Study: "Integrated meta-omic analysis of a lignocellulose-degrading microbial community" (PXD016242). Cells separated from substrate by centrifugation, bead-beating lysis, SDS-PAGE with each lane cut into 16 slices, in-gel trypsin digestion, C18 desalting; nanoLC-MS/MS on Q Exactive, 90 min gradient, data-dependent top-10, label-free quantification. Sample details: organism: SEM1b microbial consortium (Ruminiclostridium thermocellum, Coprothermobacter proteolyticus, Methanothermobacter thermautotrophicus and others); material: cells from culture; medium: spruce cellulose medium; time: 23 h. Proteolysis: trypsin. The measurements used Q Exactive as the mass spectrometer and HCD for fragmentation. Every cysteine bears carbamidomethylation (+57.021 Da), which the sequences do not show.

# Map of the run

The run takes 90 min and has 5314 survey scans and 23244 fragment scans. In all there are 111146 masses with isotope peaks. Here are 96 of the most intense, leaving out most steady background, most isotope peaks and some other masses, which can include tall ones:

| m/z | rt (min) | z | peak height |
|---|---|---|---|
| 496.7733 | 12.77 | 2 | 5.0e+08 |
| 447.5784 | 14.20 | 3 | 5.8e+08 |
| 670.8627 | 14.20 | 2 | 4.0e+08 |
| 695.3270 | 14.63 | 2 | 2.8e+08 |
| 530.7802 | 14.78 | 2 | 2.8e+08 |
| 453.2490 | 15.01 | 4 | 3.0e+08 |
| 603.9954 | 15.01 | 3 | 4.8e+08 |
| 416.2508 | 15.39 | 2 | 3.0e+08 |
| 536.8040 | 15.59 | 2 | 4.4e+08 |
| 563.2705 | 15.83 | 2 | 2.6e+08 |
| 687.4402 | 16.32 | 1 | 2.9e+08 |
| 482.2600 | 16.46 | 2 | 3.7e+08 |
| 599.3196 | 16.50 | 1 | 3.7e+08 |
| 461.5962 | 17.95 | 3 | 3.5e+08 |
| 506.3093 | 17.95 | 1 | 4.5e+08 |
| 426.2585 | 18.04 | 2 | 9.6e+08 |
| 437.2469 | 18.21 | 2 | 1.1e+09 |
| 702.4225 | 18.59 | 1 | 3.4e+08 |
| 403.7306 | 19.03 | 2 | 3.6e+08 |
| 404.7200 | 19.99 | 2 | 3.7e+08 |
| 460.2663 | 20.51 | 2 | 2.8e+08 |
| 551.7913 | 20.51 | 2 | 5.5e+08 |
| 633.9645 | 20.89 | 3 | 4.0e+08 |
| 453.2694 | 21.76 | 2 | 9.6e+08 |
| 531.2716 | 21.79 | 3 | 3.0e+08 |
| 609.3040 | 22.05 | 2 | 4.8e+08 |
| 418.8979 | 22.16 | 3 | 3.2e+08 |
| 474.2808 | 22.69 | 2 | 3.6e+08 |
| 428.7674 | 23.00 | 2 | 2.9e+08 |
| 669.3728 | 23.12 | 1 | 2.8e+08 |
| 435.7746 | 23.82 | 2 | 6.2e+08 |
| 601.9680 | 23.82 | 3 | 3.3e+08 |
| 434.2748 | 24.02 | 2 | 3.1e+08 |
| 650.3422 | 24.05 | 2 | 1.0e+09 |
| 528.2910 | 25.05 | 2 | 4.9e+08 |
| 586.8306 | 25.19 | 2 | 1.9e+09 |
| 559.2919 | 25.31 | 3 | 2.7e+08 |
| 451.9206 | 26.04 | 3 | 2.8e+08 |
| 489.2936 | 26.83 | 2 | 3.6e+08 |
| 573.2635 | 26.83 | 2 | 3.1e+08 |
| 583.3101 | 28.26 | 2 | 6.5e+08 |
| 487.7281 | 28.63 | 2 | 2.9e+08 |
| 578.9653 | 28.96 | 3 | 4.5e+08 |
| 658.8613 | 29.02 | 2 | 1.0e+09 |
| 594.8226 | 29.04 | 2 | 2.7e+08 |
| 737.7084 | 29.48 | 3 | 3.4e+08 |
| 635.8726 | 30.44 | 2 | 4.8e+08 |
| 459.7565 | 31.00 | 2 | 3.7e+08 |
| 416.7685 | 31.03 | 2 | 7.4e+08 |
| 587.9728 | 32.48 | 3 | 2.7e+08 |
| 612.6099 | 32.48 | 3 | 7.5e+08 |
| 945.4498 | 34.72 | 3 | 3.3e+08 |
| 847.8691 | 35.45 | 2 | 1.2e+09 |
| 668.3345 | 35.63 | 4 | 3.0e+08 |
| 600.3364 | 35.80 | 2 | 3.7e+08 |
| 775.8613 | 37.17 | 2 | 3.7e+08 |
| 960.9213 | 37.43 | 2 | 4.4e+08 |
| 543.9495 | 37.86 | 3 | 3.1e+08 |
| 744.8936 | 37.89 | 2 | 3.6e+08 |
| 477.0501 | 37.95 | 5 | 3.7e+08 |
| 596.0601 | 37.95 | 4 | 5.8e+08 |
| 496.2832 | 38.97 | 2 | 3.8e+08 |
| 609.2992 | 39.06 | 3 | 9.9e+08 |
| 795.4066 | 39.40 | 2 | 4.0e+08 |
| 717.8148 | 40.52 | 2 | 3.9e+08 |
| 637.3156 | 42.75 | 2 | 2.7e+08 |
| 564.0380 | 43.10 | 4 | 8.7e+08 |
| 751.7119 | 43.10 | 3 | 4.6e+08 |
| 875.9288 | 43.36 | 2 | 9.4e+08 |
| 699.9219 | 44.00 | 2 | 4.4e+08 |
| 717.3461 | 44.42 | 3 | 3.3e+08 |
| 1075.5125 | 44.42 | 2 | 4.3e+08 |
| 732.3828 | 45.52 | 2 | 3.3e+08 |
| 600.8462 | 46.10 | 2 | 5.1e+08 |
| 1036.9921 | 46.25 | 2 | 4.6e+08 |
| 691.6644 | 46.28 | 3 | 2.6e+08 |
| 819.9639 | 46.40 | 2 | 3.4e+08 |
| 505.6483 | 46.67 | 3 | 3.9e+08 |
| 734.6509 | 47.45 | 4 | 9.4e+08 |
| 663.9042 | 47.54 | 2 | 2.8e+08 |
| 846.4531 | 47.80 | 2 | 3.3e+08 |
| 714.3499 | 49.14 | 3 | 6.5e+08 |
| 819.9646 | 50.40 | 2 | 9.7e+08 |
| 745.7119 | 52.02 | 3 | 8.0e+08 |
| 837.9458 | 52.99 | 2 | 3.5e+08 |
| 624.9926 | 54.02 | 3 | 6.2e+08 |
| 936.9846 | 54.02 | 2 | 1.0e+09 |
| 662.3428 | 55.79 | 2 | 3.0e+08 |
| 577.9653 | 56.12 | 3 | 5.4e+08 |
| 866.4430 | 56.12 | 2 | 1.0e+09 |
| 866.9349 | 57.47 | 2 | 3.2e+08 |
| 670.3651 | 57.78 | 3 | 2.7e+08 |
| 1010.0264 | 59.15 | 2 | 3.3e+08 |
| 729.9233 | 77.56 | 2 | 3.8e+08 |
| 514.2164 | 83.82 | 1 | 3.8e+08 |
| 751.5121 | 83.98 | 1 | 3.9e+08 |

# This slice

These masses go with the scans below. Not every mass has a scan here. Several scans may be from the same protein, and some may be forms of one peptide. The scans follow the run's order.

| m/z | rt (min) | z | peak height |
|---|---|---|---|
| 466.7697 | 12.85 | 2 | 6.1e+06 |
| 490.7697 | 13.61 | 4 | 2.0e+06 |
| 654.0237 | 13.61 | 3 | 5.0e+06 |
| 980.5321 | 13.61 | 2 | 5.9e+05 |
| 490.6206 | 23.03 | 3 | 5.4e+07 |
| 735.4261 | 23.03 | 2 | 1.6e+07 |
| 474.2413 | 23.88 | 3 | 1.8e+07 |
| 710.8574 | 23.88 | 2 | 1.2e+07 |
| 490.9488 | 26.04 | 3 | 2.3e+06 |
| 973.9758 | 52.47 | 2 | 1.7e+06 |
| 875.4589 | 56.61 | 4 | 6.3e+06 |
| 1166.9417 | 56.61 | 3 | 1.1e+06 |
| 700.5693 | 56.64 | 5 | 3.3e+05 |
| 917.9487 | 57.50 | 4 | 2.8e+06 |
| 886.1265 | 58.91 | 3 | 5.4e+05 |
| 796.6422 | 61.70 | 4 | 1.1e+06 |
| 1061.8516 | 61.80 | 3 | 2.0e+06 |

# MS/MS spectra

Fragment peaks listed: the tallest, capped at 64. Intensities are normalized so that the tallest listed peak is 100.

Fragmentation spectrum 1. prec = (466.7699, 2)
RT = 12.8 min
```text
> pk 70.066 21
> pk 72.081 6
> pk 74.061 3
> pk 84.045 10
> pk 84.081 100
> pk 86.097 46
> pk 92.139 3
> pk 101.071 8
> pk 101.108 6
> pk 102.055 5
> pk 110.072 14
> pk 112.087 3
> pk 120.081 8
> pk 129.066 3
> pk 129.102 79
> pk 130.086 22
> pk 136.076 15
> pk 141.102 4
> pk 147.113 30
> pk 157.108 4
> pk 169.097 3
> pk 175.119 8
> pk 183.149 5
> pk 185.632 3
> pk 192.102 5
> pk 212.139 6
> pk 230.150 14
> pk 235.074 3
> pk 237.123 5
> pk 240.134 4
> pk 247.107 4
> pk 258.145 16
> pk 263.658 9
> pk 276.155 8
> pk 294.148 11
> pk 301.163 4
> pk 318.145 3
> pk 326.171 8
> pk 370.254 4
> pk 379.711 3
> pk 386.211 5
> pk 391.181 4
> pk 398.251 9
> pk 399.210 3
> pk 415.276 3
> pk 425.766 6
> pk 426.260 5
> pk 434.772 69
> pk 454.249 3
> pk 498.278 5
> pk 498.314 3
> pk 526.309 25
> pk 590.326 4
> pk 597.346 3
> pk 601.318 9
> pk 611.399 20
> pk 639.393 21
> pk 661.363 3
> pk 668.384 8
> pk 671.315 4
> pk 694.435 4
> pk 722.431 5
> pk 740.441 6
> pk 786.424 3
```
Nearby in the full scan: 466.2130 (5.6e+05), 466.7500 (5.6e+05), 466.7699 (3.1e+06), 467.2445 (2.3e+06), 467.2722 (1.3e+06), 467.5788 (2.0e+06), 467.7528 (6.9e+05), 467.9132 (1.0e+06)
Proposed peptide: RQIQIM[+15.9949]K (0.50)
From: Phenylacetate-coenzyme A ligase (Cthe_0615, A3DD21, Acetivibrio thermocellus), if the peptide is right
Peaks accounted for: immonium Q-NH3 = 84.045, immonium K-NH3 = 84.081, immonium L/I = 86.097, immonium Q = 101.071, immonium K = 101.108, immonium R-NH3 = 112.087, y1-H2O = 129.102, y1-NH3 = 130.086, y1 = 147.113, y2-CH4SO = 230.150, b4++ = 263.658, y2 = 294.148, a3 = 370.254, b3 = 398.251, prec-CH4SO++ = 434.772, a4 = 498.314, b4 = 526.309, a5 = 611.399, b5 = 639.393, b6-CH4SO = 722.431, b6 = 786.424
Further peaks fit a co-eluting peptide: YTAVVSHR (2+), giving y1 = 175.119, y3 = 399.210, y4 = 498.278, y5 = 597.346, y6 = 668.384

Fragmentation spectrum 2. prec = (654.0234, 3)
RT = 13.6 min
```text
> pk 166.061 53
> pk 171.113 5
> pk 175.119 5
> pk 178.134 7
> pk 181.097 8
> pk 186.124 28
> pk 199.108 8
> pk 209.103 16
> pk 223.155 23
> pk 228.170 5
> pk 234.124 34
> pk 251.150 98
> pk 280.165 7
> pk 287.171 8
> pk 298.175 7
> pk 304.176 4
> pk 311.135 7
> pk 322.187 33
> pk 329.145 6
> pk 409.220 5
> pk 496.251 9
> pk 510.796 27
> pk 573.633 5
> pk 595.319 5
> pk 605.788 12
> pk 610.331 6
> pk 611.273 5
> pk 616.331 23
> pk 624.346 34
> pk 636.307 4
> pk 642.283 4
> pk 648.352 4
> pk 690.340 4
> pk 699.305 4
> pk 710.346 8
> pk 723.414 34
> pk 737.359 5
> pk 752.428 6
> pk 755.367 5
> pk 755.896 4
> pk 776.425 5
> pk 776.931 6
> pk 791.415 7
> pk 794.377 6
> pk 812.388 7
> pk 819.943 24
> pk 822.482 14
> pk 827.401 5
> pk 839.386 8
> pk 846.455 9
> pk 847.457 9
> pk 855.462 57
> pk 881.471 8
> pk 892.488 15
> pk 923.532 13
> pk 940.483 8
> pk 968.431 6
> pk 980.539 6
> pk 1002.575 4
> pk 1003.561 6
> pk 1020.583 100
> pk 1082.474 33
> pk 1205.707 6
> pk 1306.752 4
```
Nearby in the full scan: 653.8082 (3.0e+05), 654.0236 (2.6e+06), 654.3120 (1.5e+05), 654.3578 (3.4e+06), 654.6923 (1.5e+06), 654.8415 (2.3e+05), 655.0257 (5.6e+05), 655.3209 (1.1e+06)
Proposed peptide: IHASSGTTGKPTVVGYTRK (0.99)
From: Phenylacetate-coenzyme A ligase (Cthe_0615, A3DD21, Acetivibrio thermocellus)
Peaks accounted for: PT-CO internal = 171.113, PT-H2O internal = 181.097, GK internal = 186.124, PT internal = 199.108, HA internal = 209.103, a2 = 223.155, b2 = 251.150, PTV-H2O internal = 280.165, TGK internal = 287.171, PTV internal = 298.175, b3-H2O = 304.176, b3 = 322.187, b4 = 409.220, b5 = 496.251, y9++ = 510.796, b13-H2O++ = 610.331, y18+++ = 616.331, y5 = 624.346, b7-H2O = 636.307, prec-NH3+++ = 648.352, y6 = 723.414, b8-H2O = 737.359, b8 = 755.367, y15++ = 776.425, y15++ isotope = 776.931, b9-H2O = 794.377, b9 = 812.388, y16++ = 819.943, y7 = 822.482, y17-H2O++ = 846.455, y17++ = 855.462, y8 = 923.532, b10 = 940.483, prec++ = 980.539, y9-H2O = 1002.575, y9-NH3 = 1003.561, y9 = 1020.583, y11 = 1205.707, y12 = 1306.752

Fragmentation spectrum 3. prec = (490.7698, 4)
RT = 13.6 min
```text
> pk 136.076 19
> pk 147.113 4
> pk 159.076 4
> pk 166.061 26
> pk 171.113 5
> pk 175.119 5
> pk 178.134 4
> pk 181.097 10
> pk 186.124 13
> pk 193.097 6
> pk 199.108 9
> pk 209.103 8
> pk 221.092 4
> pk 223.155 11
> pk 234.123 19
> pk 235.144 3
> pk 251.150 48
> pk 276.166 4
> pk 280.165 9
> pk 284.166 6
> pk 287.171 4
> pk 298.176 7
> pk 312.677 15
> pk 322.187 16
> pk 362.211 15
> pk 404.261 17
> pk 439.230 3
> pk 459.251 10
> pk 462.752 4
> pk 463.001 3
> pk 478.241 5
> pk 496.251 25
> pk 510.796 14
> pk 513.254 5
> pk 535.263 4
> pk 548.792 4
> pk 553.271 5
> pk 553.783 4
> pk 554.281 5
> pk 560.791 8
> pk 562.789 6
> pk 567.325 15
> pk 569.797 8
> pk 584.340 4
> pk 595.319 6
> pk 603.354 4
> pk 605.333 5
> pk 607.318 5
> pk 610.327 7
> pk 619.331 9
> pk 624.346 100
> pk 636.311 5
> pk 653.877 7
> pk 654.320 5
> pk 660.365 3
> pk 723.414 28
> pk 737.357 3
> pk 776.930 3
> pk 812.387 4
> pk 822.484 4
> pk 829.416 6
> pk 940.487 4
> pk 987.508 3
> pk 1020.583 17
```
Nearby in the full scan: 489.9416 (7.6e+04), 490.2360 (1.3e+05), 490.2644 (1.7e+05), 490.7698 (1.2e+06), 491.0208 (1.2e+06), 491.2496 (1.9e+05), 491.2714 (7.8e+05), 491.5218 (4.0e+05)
Same neutral mass as scan 2, in a different charge state and at about the same time. Shared peaks include that scan's b5, b9, b10, y5, y6, y7, y9 and y9++.
Proposed peptide: IHASSGTTGKPTVVGYTRK (0.99)
From: Phenylacetate-coenzyme A ligase (Cthe_0615, A3DD21, Acetivibrio thermocellus)
Peaks accounted for: immonium Y = 136.076, y1 = 147.113, AS internal = 159.076, PT-CO internal = 171.113, PT-H2O internal = 181.097, GK internal = 186.124, GY-CO internal = 193.097, PT internal = 199.108, HA internal = 209.103, GY internal = 221.092, a2 = 223.155, b2 = 251.150, PTV-H2O internal = 280.165, y4++ = 284.166, TGK internal = 287.171, PTV internal = 298.176, y5++ = 312.677, b3 = 322.187, y6++ = 362.211, y3 = 404.261, b5-H2O = 478.241, b5 = 496.251, y9++ = 510.796, b6-H2O = 535.263, b6 = 553.271, b12-H2O++ = 560.791, y4 = 567.325, b12++ = 569.797, y11++ = 603.354, y5-NH3 = 607.318, b13-H2O++ = 610.327, b13++ = 619.331, y5 = 624.346, b7-H2O = 636.311, y12++ = 653.877, b7 = 654.320, y6 = 723.414, b8-H2O = 737.357, b9 = 812.387, y7 = 822.484, b10 = 940.487, y9 = 1020.583

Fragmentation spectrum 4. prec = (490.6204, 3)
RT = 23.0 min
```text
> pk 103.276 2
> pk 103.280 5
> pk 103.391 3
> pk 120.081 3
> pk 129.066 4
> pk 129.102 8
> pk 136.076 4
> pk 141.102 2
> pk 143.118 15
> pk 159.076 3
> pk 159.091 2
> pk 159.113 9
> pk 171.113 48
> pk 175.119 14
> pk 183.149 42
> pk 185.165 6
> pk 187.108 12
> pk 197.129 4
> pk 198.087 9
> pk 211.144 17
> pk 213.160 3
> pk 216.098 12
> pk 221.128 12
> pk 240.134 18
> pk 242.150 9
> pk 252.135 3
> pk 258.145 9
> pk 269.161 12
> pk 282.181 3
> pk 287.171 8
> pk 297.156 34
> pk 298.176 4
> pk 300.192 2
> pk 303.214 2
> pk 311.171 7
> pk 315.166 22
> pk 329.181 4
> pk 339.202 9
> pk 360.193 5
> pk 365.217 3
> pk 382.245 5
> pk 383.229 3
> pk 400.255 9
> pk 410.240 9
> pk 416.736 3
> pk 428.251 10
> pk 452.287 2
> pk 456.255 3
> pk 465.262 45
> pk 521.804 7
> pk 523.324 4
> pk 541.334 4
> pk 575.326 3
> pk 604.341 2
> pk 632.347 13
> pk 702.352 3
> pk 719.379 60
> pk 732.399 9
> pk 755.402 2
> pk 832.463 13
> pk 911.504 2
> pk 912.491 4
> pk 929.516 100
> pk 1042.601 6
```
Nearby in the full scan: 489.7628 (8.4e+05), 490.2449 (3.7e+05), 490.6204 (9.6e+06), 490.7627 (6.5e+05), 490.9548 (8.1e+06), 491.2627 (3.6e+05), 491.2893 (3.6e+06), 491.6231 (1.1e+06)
Proposed peptide: IGASVIPISGGNTKR (0.99)
From: Phenylacetate-coenzyme A ligase (Cthe_0615, A3DD21, Acetivibrio thermocellus)
Peaks accounted for: GA internal = 129.066, a2 = 143.118, AS internal = 159.076, SV-CO internal = 159.113, b2 = 171.113, y1 = 175.119, IP-CO internal = 183.149, VI-CO internal = 185.165, SV internal = 187.108, NT-H2O internal = 198.087, IP internal = 211.144, VI internal = 213.160, NT internal = 216.098, ASV-H2O internal = 240.134, b3 = 242.150, ASV internal = 258.145, SVI-H2O internal = 282.181, PIS internal = 298.176, SVI internal = 300.192, y2 = 303.214, b4-H2O = 311.171, GASV internal = 315.166, b4 = 329.181, y7++ = 360.193, a5 = 400.255, b5-H2O = 410.240, y8++ = 416.736, b5 = 428.251, y9-H2O++ = 456.255, y9++ = 465.262, y10++ = 521.804, b6-H2O = 523.324, b6 = 541.334, y5 = 575.326, y6 = 632.347, y7-NH3 = 702.352, y7 = 719.379, y8 = 832.463, y9-H2O = 911.504, y9-NH3 = 912.491, y9 = 929.516, y10 = 1042.601

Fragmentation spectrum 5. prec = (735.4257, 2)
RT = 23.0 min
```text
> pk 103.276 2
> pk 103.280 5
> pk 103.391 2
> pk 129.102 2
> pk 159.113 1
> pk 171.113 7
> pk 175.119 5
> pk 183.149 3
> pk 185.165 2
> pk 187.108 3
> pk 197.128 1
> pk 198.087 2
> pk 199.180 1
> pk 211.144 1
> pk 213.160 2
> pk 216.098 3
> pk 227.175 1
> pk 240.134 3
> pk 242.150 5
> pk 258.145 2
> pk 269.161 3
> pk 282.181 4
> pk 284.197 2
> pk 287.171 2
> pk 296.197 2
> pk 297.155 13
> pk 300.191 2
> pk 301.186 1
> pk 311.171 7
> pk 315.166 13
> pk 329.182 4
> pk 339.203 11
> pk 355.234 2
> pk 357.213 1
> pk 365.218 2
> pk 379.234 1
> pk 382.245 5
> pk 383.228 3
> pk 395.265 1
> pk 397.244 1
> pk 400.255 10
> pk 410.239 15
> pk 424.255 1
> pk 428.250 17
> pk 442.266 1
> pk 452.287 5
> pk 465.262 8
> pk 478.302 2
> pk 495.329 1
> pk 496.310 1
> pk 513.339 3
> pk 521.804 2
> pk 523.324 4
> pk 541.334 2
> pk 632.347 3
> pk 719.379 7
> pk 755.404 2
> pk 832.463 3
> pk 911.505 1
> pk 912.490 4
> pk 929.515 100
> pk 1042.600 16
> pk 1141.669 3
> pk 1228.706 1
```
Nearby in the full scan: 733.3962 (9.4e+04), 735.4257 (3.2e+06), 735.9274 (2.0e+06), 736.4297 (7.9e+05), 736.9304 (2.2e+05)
The same neutral mass as scan 4, at another charge and at about the same time. The peaks in common include that scan's y1, y6, y7, y8, y9, y9++, y10 and y10++.
Proposed peptide: IGASVIPISGGNTKR (0.99)
From: Phenylacetate-coenzyme A ligase (Cthe_0615, A3DD21, Acetivibrio thermocellus)
Peaks accounted for: SV-CO internal = 159.113, b2 = 171.113, y1 = 175.119, IP-CO internal = 183.149, VI-CO internal = 185.165, SV internal = 187.108, NT-H2O internal = 198.087, IP internal = 211.144, VI internal = 213.160, NT internal = 216.098, ASV-H2O internal = 240.134, b3 = 242.150, ASV internal = 258.145, SVI-H2O internal = 282.181, SVI internal = 300.191, a4 = 301.186, b4-H2O = 311.171, GASV internal = 315.166, b4 = 329.182, SVIP internal = 397.244, a5 = 400.255, b5-H2O = 410.239, b5 = 428.250, y9++ = 465.262, a6 = 513.339, y10++ = 521.804, b6-H2O = 523.324, b6 = 541.334, y6 = 632.347, y7 = 719.379, y8 = 832.463, y9-H2O = 911.505, y9-NH3 = 912.490, y9 = 929.515, y10 = 1042.600, y11 = 1141.669, y12 = 1228.706

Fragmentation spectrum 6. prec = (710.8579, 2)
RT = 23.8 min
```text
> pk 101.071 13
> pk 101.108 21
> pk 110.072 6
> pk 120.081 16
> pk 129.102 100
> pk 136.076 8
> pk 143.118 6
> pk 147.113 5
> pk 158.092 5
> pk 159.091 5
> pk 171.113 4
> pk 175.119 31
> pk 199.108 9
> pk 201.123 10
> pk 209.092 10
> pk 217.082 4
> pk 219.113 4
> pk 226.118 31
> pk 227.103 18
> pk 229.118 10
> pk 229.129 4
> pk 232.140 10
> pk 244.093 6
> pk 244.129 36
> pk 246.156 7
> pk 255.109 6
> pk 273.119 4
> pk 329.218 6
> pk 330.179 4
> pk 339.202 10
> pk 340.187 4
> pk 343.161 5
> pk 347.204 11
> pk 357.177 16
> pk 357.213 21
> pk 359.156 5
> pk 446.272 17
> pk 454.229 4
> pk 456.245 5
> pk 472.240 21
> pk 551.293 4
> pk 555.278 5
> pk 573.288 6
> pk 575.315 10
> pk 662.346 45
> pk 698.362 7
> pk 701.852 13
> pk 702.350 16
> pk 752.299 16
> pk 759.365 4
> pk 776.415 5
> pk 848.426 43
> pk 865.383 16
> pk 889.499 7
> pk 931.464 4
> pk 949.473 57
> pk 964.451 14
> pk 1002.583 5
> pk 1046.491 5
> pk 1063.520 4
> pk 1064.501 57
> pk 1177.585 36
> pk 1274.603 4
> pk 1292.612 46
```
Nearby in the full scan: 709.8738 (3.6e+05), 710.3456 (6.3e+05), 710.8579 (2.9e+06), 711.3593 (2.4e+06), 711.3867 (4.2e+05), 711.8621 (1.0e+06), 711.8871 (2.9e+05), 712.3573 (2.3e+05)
Proposed peptide: KDIDTWSEVTAR (0.99)
From: Phenylacetate-coenzyme A ligase (Cthe_0615, A3DD21, Acetivibrio thermocellus)
Peaks accounted for: a1 = 101.108, y1-NH3 = 158.092, immonium W = 159.091, y1 = 175.119, VT internal = 201.123, DT internal = 217.082, b2-H2O = 226.118, b2-NH3 = 227.103, DI internal = 229.118, y2-NH3 = 229.129, b2 = 244.129, y2 = 246.156, a3 = 329.218, y3-NH3 = 330.179, b3-H2O = 339.202, b3-NH3 = 340.187, y3 = 347.204, b3 = 357.213, y4 = 446.272, b4-H2O = 454.229, b4 = 472.240, b5-H2O = 555.278, b5 = 573.288, y5 = 575.315, y6 = 662.346, prec-H2O++ = 701.852, prec-NH3++ = 702.350, b6 = 759.365, y7 = 848.426, y8-H2O = 931.464, y8 = 949.473, y9-H2O = 1046.491, y9 = 1064.501, y10 = 1177.585, y11-H2O = 1274.603, y11 = 1292.612

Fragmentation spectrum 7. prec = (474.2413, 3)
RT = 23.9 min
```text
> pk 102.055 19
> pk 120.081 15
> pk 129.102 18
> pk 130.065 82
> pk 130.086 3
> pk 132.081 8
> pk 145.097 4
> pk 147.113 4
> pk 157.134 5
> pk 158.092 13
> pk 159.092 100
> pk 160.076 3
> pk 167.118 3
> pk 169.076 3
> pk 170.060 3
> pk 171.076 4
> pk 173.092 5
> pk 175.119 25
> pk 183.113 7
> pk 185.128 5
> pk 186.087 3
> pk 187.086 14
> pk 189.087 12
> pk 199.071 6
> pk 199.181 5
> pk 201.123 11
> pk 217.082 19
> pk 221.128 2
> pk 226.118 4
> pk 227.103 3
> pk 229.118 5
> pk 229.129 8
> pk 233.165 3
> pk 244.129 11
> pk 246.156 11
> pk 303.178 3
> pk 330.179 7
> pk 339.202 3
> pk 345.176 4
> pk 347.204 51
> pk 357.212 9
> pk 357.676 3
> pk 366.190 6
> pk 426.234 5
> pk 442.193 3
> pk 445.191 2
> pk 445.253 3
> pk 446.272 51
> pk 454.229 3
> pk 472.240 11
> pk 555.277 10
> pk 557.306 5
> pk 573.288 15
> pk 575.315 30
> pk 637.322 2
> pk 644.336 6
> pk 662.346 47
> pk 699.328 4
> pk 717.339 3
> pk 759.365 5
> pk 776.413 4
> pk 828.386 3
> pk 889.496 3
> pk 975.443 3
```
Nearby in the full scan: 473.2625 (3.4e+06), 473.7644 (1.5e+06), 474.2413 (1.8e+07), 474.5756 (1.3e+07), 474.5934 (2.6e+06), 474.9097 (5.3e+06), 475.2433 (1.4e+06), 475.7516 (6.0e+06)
The same neutral mass as scan 6, at another charge and at about the same time. Recurring here: that scan's b5, b6, y1, y2, y3, y4, y5 and y6.
Proposed peptide: KDIDTWSEVTAR (0.99)
From: Phenylacetate-coenzyme A ligase (Cthe_0615, A3DD21, Acetivibrio thermocellus)
Peaks accounted for: immonium E = 102.055, TA-CO internal = 145.097, y1-NH3 = 158.092, immonium W = 159.092, TA internal = 173.092, y1 = 175.119, VT-H2O internal = 183.113, DT-CO internal = 189.087, DT-H2O internal = 199.071, VT internal = 201.123, DT internal = 217.082, b2-H2O = 226.118, b2-NH3 = 227.103, DI internal = 229.118, y2-NH3 = 229.129, b2 = 244.129, y2 = 246.156, y3-NH3 = 330.179, b3-H2O = 339.202, y3 = 347.204, b3 = 357.212, DIDT internal = 445.191, y4 = 446.272, b4-H2O = 454.229, b4 = 472.240, b5-H2O = 555.277, y5-H2O = 557.306, b5 = 573.288, y5 = 575.315, y6-H2O = 644.336, y6 = 662.346, b6 = 759.365, b7-H2O = 828.386, b8 = 975.443

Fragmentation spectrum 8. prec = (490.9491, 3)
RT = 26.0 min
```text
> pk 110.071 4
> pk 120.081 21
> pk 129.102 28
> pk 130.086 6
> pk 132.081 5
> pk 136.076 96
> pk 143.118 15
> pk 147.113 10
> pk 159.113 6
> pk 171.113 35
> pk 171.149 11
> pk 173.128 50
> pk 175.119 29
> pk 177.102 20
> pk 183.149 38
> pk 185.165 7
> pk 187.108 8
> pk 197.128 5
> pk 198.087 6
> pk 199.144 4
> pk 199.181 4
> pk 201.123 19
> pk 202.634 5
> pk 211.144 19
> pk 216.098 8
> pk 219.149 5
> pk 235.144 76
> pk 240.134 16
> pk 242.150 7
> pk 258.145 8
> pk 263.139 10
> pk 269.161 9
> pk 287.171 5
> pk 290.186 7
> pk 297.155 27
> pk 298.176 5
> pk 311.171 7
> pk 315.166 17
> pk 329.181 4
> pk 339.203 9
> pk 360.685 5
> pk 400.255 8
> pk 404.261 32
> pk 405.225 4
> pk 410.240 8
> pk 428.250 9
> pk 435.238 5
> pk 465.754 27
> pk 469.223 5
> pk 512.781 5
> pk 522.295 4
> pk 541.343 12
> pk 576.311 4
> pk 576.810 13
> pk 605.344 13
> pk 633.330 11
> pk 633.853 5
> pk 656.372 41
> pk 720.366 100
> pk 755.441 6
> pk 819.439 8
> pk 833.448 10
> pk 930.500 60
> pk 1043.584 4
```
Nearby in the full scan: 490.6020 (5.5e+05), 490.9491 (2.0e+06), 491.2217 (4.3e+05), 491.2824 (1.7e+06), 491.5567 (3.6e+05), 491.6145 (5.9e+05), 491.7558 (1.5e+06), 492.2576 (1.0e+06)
Relative to scan 4, the neutral mass is about 0.99 Da heavier. The peaks in common include that scan's b2, b3, b4, b5 and y1. Shifted by that mass, divided by the ion's charge: that scan's y5 to 576.311, y6 to 633.330, y7 to 720.366, y7++ to 360.685, y8 to 833.448.
Proposed peptide: IGASVIPISGGN[+0.9840]TKR (0.98)
From: Phenylacetate-coenzyme A ligase (Cthe_0615, A3DD21, Acetivibrio thermocellus)
Peaks accounted for: a2 = 143.118, b2 = 171.113, y1 = 175.119, GAS-H2O internal = 198.087, y3++ = 202.634, GAS internal = 216.098, ASV-H2O internal = 240.134, b3 = 242.150, ASV internal = 258.145, PIS internal = 298.176, b4-H2O = 311.171, GASV internal = 315.166, b4 = 329.181, y7++ = 360.685, a5 = 400.255, y3 = 404.261, b5-H2O = 410.240, b5 = 428.250, y9++ = 465.754, y10++ = 522.295, y5 = 576.311, y6 = 633.330, y7 = 720.366, y8 = 833.448, y9 = 930.500, y10 = 1043.584

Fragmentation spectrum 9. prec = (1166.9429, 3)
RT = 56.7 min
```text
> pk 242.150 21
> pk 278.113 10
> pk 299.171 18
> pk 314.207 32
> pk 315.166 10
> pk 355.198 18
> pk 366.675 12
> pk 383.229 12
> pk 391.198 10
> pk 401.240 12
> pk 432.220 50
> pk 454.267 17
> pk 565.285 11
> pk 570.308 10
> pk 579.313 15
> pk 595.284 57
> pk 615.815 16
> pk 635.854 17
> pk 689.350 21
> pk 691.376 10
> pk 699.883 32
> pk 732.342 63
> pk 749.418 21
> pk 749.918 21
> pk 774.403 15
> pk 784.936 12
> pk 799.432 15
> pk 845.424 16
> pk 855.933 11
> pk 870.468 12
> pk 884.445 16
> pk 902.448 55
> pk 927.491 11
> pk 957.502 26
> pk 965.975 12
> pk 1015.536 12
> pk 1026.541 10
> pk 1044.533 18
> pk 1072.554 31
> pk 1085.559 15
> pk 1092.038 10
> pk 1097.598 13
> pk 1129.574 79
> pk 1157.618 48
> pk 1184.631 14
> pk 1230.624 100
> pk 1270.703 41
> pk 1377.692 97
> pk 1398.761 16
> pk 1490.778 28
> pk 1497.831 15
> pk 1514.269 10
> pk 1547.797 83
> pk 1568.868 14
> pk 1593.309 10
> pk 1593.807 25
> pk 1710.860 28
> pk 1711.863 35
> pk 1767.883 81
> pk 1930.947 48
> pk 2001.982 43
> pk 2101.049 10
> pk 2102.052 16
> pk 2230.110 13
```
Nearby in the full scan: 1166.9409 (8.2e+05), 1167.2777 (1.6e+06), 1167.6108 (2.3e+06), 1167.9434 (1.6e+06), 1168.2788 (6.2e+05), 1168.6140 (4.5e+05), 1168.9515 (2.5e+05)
Proposed peptide: TLVSAGADKNSLIQVAYGYGLFTGGLGIHYGAER (0.99)
From: Phenylacetate-coenzyme A ligase (Cthe_0615, A3DD21, Acetivibrio thermocellus)
Peaks accounted for: IQ internal = 242.150, GYG internal = 278.113, QVA internal = 299.171, b3 = 314.207, ADK internal = 315.166, y6++ = 366.675, b4-H2O = 383.229, VAYG internal = 391.198, b4 = 401.240, y4 = 432.220, b5-H2O = 454.267, b12-H2O++ = 570.308, b12++ = 579.313, y5 = 595.284, y12++ = 615.815, b13++ = 635.854, y13++ = 689.350, b14-NH3++ = 691.376, b14++ = 699.883, y6 = 732.342, b15++ = 749.418, b15++ isotope = 749.918, y15++ = 774.403, b16++ = 784.936, y7 = 845.424, y16++ = 855.933, y17++ = 884.445, y8 = 902.448, b10 = 957.502, y18++ = 965.975, y9 = 1015.536, b11 = 1044.533, y10 = 1072.554, y11 = 1129.574, b12 = 1157.618, y12 = 1230.624, b13 = 1270.703, y13 = 1377.692, b14 = 1398.761, y14 = 1490.778, b15 = 1497.831, y29++ = 1514.269, y15 = 1547.797, b16 = 1568.868, y31++ = 1593.309, y31++ isotope = 1593.807, y16 = 1710.860, y16 isotope = 1711.863, y17 = 1767.883, y18 = 1930.947, y19 = 2001.982, y20 = 2101.049, y20 isotope = 2102.052

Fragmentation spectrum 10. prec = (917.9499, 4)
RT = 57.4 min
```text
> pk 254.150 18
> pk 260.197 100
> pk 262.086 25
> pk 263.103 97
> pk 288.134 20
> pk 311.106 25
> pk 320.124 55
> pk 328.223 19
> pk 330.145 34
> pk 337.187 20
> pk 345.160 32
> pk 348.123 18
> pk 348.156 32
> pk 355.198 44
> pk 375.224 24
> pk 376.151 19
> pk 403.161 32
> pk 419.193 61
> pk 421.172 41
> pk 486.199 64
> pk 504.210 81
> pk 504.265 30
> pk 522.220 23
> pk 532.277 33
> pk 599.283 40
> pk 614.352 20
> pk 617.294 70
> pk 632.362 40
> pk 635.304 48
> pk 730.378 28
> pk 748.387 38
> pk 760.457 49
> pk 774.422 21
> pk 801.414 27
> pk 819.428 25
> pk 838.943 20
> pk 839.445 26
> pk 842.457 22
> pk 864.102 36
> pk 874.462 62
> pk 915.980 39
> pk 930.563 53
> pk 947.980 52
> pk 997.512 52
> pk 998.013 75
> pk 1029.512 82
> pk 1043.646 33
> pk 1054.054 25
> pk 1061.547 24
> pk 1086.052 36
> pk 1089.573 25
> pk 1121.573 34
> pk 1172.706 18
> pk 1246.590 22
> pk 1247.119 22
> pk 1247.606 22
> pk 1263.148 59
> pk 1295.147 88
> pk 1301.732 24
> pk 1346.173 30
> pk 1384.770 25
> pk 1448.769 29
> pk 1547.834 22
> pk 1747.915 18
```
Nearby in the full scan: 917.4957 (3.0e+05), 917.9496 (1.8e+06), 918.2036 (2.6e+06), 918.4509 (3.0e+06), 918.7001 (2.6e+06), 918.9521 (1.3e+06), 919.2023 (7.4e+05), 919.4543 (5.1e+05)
Proposed peptide: DFGTTILACTPSYALYM[+15.9949]AEVM[+15.9949]EELGIKKEDLK (0.99)
From: Phenylacetate-coenzyme A ligase (Cthe_0615, A3DD21, Acetivibrio thermocellus)
Peaks accounted for: y2 = 260.197, CT internal = 262.086, b2 = 263.103, YM[+15.9949] internal = 311.106, b3 = 320.124, TIL internal = 328.223, PSY-H2O internal = 330.145, LAC internal = 345.160, M[+15.9949]AE internal = 348.123, PSY internal = 348.156, y3 = 375.224, EVM[+15.9949] internal = 376.151, b4-H2O = 403.161, PSYA internal = 419.193, b4 = 421.172, b5-H2O = 504.210, y4 = 504.265, b5 = 522.220, PSYAL internal = 532.277, y5-H2O = 614.352, b6-H2O = 617.294, y5 = 632.362, b6 = 635.304, b7-H2O = 730.378, b7 = 748.387, y6 = 760.457, y13++ = 774.422, b8-H2O = 801.414, b8 = 819.428, y14++ = 838.943, y14++ isotope = 839.445, y15-CH4SO++ = 842.457, y15++ = 874.462, y16-CH4SO++ = 915.980, y8 = 930.563, y16++ = 947.980, y17-CH4SO++ = 997.512, y17-CH4SO++ isotope = 998.013, y17++ = 1029.512, y9 = 1043.646, y18-CH4SO++ = 1054.054, y18++ = 1086.052, y19-CH4SO++ = 1089.573, y19++ = 1121.573, y22-CH4SO++ = 1263.148, y22++ = 1295.147, y11 = 1301.732, y12-CH4SO = 1384.770, y12 = 1448.769, y13 = 1547.834, y15 = 1747.915

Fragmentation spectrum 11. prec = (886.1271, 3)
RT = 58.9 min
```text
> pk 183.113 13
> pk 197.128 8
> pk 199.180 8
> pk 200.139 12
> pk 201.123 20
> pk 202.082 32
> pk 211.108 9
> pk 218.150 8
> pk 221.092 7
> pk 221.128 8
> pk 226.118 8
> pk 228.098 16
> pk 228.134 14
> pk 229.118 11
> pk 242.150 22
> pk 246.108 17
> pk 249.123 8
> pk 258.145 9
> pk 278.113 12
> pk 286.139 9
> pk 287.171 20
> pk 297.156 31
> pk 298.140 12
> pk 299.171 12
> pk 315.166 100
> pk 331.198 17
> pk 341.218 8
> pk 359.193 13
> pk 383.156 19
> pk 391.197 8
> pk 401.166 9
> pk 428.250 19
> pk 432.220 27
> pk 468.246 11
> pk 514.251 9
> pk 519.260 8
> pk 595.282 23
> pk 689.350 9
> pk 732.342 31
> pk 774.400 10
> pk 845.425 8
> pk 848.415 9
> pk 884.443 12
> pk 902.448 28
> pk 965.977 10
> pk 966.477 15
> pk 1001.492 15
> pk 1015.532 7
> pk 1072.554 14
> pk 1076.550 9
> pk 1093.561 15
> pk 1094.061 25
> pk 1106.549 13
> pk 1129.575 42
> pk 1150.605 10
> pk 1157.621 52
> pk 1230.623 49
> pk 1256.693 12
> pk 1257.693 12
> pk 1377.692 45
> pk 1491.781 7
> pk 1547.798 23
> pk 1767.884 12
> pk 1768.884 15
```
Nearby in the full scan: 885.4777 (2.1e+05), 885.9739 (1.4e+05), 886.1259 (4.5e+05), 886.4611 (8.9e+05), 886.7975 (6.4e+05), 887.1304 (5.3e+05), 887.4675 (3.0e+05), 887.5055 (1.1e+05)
Against scan 9, this peptide measures about 842.45 Da lighter. The peaks in common include that scan's y12, y13, y13++, y15, y15++, y17, y17++ and y18++. Moved by the same mass: that scan's b11 to 202.082 (b2 here), b12 to 315.166 (b3 here), b13 to 428.250 (b4 here).
Proposed peptide: NSLIQVAYGYGLFTGGLGIHYGAER (0.99)
From: Phenylacetate-coenzyme A ligase (Cthe_0615, A3DD21, Acetivibrio thermocellus)
Peaks accounted for: SL-H2O internal = 183.113, QV-CO internal = 200.139, SL internal = 201.123, b2 = 202.082, YG internal = 221.092, FT-CO internal = 221.128, QV internal = 228.134, IQ internal = 242.150, FT internal = 249.123, GYG internal = 278.113, a3 = 287.171, b3-H2O = 297.156, QVA internal = 299.171, b3 = 315.166, IQV internal = 341.218, VAYG internal = 391.197, b4 = 428.250, y4 = 432.220, y5 = 595.282, y13++ = 689.350, y6 = 732.342, y15++ = 774.400, y7 = 845.425, y17++ = 884.443, y8 = 902.448, y18++ = 965.977, y18++ isotope = 966.477, y19++ = 1001.492, y9 = 1015.532, y10 = 1072.554, y21-NH3++ = 1106.549, y11 = 1129.575, y12 = 1230.623, y13 = 1377.692, y15 = 1547.798, y17 = 1767.884, y17 isotope = 1768.884

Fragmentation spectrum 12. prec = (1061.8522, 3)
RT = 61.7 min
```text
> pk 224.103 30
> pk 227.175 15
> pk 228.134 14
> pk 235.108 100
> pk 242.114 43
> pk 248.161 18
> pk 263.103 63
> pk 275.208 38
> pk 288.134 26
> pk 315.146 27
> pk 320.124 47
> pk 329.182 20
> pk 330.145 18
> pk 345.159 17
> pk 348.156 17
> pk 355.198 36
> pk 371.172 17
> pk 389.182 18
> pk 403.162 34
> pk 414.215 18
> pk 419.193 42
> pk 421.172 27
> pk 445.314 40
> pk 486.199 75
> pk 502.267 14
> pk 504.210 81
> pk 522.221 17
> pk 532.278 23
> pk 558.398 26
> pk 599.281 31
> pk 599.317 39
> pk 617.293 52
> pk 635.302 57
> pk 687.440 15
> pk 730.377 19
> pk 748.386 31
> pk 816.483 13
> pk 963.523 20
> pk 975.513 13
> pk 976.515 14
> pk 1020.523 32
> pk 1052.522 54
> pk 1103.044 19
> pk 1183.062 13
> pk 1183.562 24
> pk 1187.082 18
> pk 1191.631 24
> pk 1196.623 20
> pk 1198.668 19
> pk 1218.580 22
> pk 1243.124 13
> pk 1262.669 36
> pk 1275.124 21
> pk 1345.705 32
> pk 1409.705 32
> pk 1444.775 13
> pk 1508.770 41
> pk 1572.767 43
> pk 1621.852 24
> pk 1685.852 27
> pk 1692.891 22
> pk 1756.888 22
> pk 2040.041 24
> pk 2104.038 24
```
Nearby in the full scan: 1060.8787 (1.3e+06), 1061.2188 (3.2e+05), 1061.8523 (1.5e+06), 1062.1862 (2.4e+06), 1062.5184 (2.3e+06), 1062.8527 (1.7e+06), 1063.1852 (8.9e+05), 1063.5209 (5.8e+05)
Against scan 10, this peptide measures about 485.24 Da lighter. The peaks in common include scan 10's b2, b3, b4, b5, b6 and b7. Moved by the same mass, divided by the ion's charge: scan 10's y9 to 558.398 (y5 here), y11 to 816.483 (y7 here), y12 to 963.523 (y8 here), y15 to 1262.669 (y11 here), y22++ to 1052.522 (y18++ here).
Proposed peptide: DFGTTILACTPSYALYM[+15.9949]AEVM[+15.9949]EELGIKK (0.99)
From: Phenylacetate-coenzyme A ligase (Cthe_0615, A3DD21, Acetivibrio thermocellus)
Peaks accounted for: IL internal = 227.175, a2 = 235.108, b2 = 263.103, y2 = 275.208, b3 = 320.124, PSY-H2O internal = 330.145, LAC internal = 345.159, PSY internal = 348.156, b4-H2O = 403.162, PSYA internal = 419.193, b4 = 421.172, y4 = 445.314, b5-H2O = 504.210, b5 = 522.221, PSYAL internal = 532.278, y5 = 558.398, b6-H2O = 617.293, b6 = 635.302, y6 = 687.440, b7-H2O = 730.377, b7 = 748.386, y7 = 816.483, y8 = 963.523, y18-CH4SO++ = 1020.523, y18++ = 1052.522, y19++ = 1103.044, y20++ = 1183.062, y20++ isotope = 1183.562, y10 = 1191.631, y11-CH4SO = 1198.668, y21++ = 1218.580, y22-CH4SO++ = 1243.124, y11 = 1262.669, y22++ = 1275.124, y12-CH4SO = 1345.705, y12 = 1409.705, y13-CH4SO = 1508.770, y13 = 1572.767, y14-CH4SO = 1621.852, y14 = 1685.852, y15-CH4SO = 1692.891, y15 = 1756.888, y18-CH4SO = 2040.041, y18 = 2104.038

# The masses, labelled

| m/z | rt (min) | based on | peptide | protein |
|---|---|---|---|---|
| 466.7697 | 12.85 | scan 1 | RQIQIM[+15.9949]K (only a guess) | Phenylacetate-coenzyme A ligase (A3DD21), if the peptide is right |
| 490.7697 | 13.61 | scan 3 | IHASSGTTGKPTVVGYTRK | Phenylacetate-coenzyme A ligase (A3DD21) |
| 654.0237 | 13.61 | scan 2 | IHASSGTTGKPTVVGYTRK | Phenylacetate-coenzyme A ligase (A3DD21) |
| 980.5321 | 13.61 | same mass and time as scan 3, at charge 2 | IHASSGTTGKPTVVGYTRK | Phenylacetate-coenzyme A ligase (A3DD21) |
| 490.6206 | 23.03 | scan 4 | IGASVIPISGGNTKR | Phenylacetate-coenzyme A ligase (A3DD21) |
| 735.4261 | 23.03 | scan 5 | IGASVIPISGGNTKR | Phenylacetate-coenzyme A ligase (A3DD21) |
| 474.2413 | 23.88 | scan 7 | KDIDTWSEVTAR | Phenylacetate-coenzyme A ligase (A3DD21) |
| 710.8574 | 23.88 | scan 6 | KDIDTWSEVTAR | Phenylacetate-coenzyme A ligase (A3DD21) |
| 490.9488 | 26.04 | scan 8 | IGASVIPISGGN[+0.9840]TKR | Phenylacetate-coenzyme A ligase (A3DD21) |
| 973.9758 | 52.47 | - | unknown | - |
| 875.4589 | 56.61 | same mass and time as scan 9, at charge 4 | TLVSAGADKNSLIQVAYGYGLFTGGLGIHYGAER | Phenylacetate-coenzyme A ligase (A3DD21) |
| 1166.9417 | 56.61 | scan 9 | TLVSAGADKNSLIQVAYGYGLFTGGLGIHYGAER | Phenylacetate-coenzyme A ligase (A3DD21) |
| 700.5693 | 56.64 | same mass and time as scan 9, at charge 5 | TLVSAGADKNSLIQVAYGYGLFTGGLGIHYGAER | Phenylacetate-coenzyme A ligase (A3DD21) |
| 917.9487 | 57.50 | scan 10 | DFGTTILACTPSYALYM[+15.9949]AEVM[+15.9949]EELGIKKEDLK | Phenylacetate-coenzyme A ligase (A3DD21) |
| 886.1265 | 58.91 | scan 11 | NSLIQVAYGYGLFTGGLGIHYGAER | Phenylacetate-coenzyme A ligase (A3DD21) |
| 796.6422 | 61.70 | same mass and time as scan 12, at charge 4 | DFGTTILACTPSYALYM[+15.9949]AEVM[+15.9949]EELGIKK | Phenylacetate-coenzyme A ligase (A3DD21) |
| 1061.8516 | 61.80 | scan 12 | DFGTTILACTPSYALYM[+15.9949]AEVM[+15.9949]EELGIKK | Phenylacetate-coenzyme A ligase (A3DD21) |

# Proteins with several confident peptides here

- Scans 2, 3, 4, 5, 6, 7, 8, 9, 10, 11 and 12: 7 peptides of Phenylacetate-coenzyme A ligase (Cthe_0615, A3DD21, Acetivibrio thermocellus). These scans cover residues 88-166 and 173-204 of its 433 residues. Scan 1 may belong here too.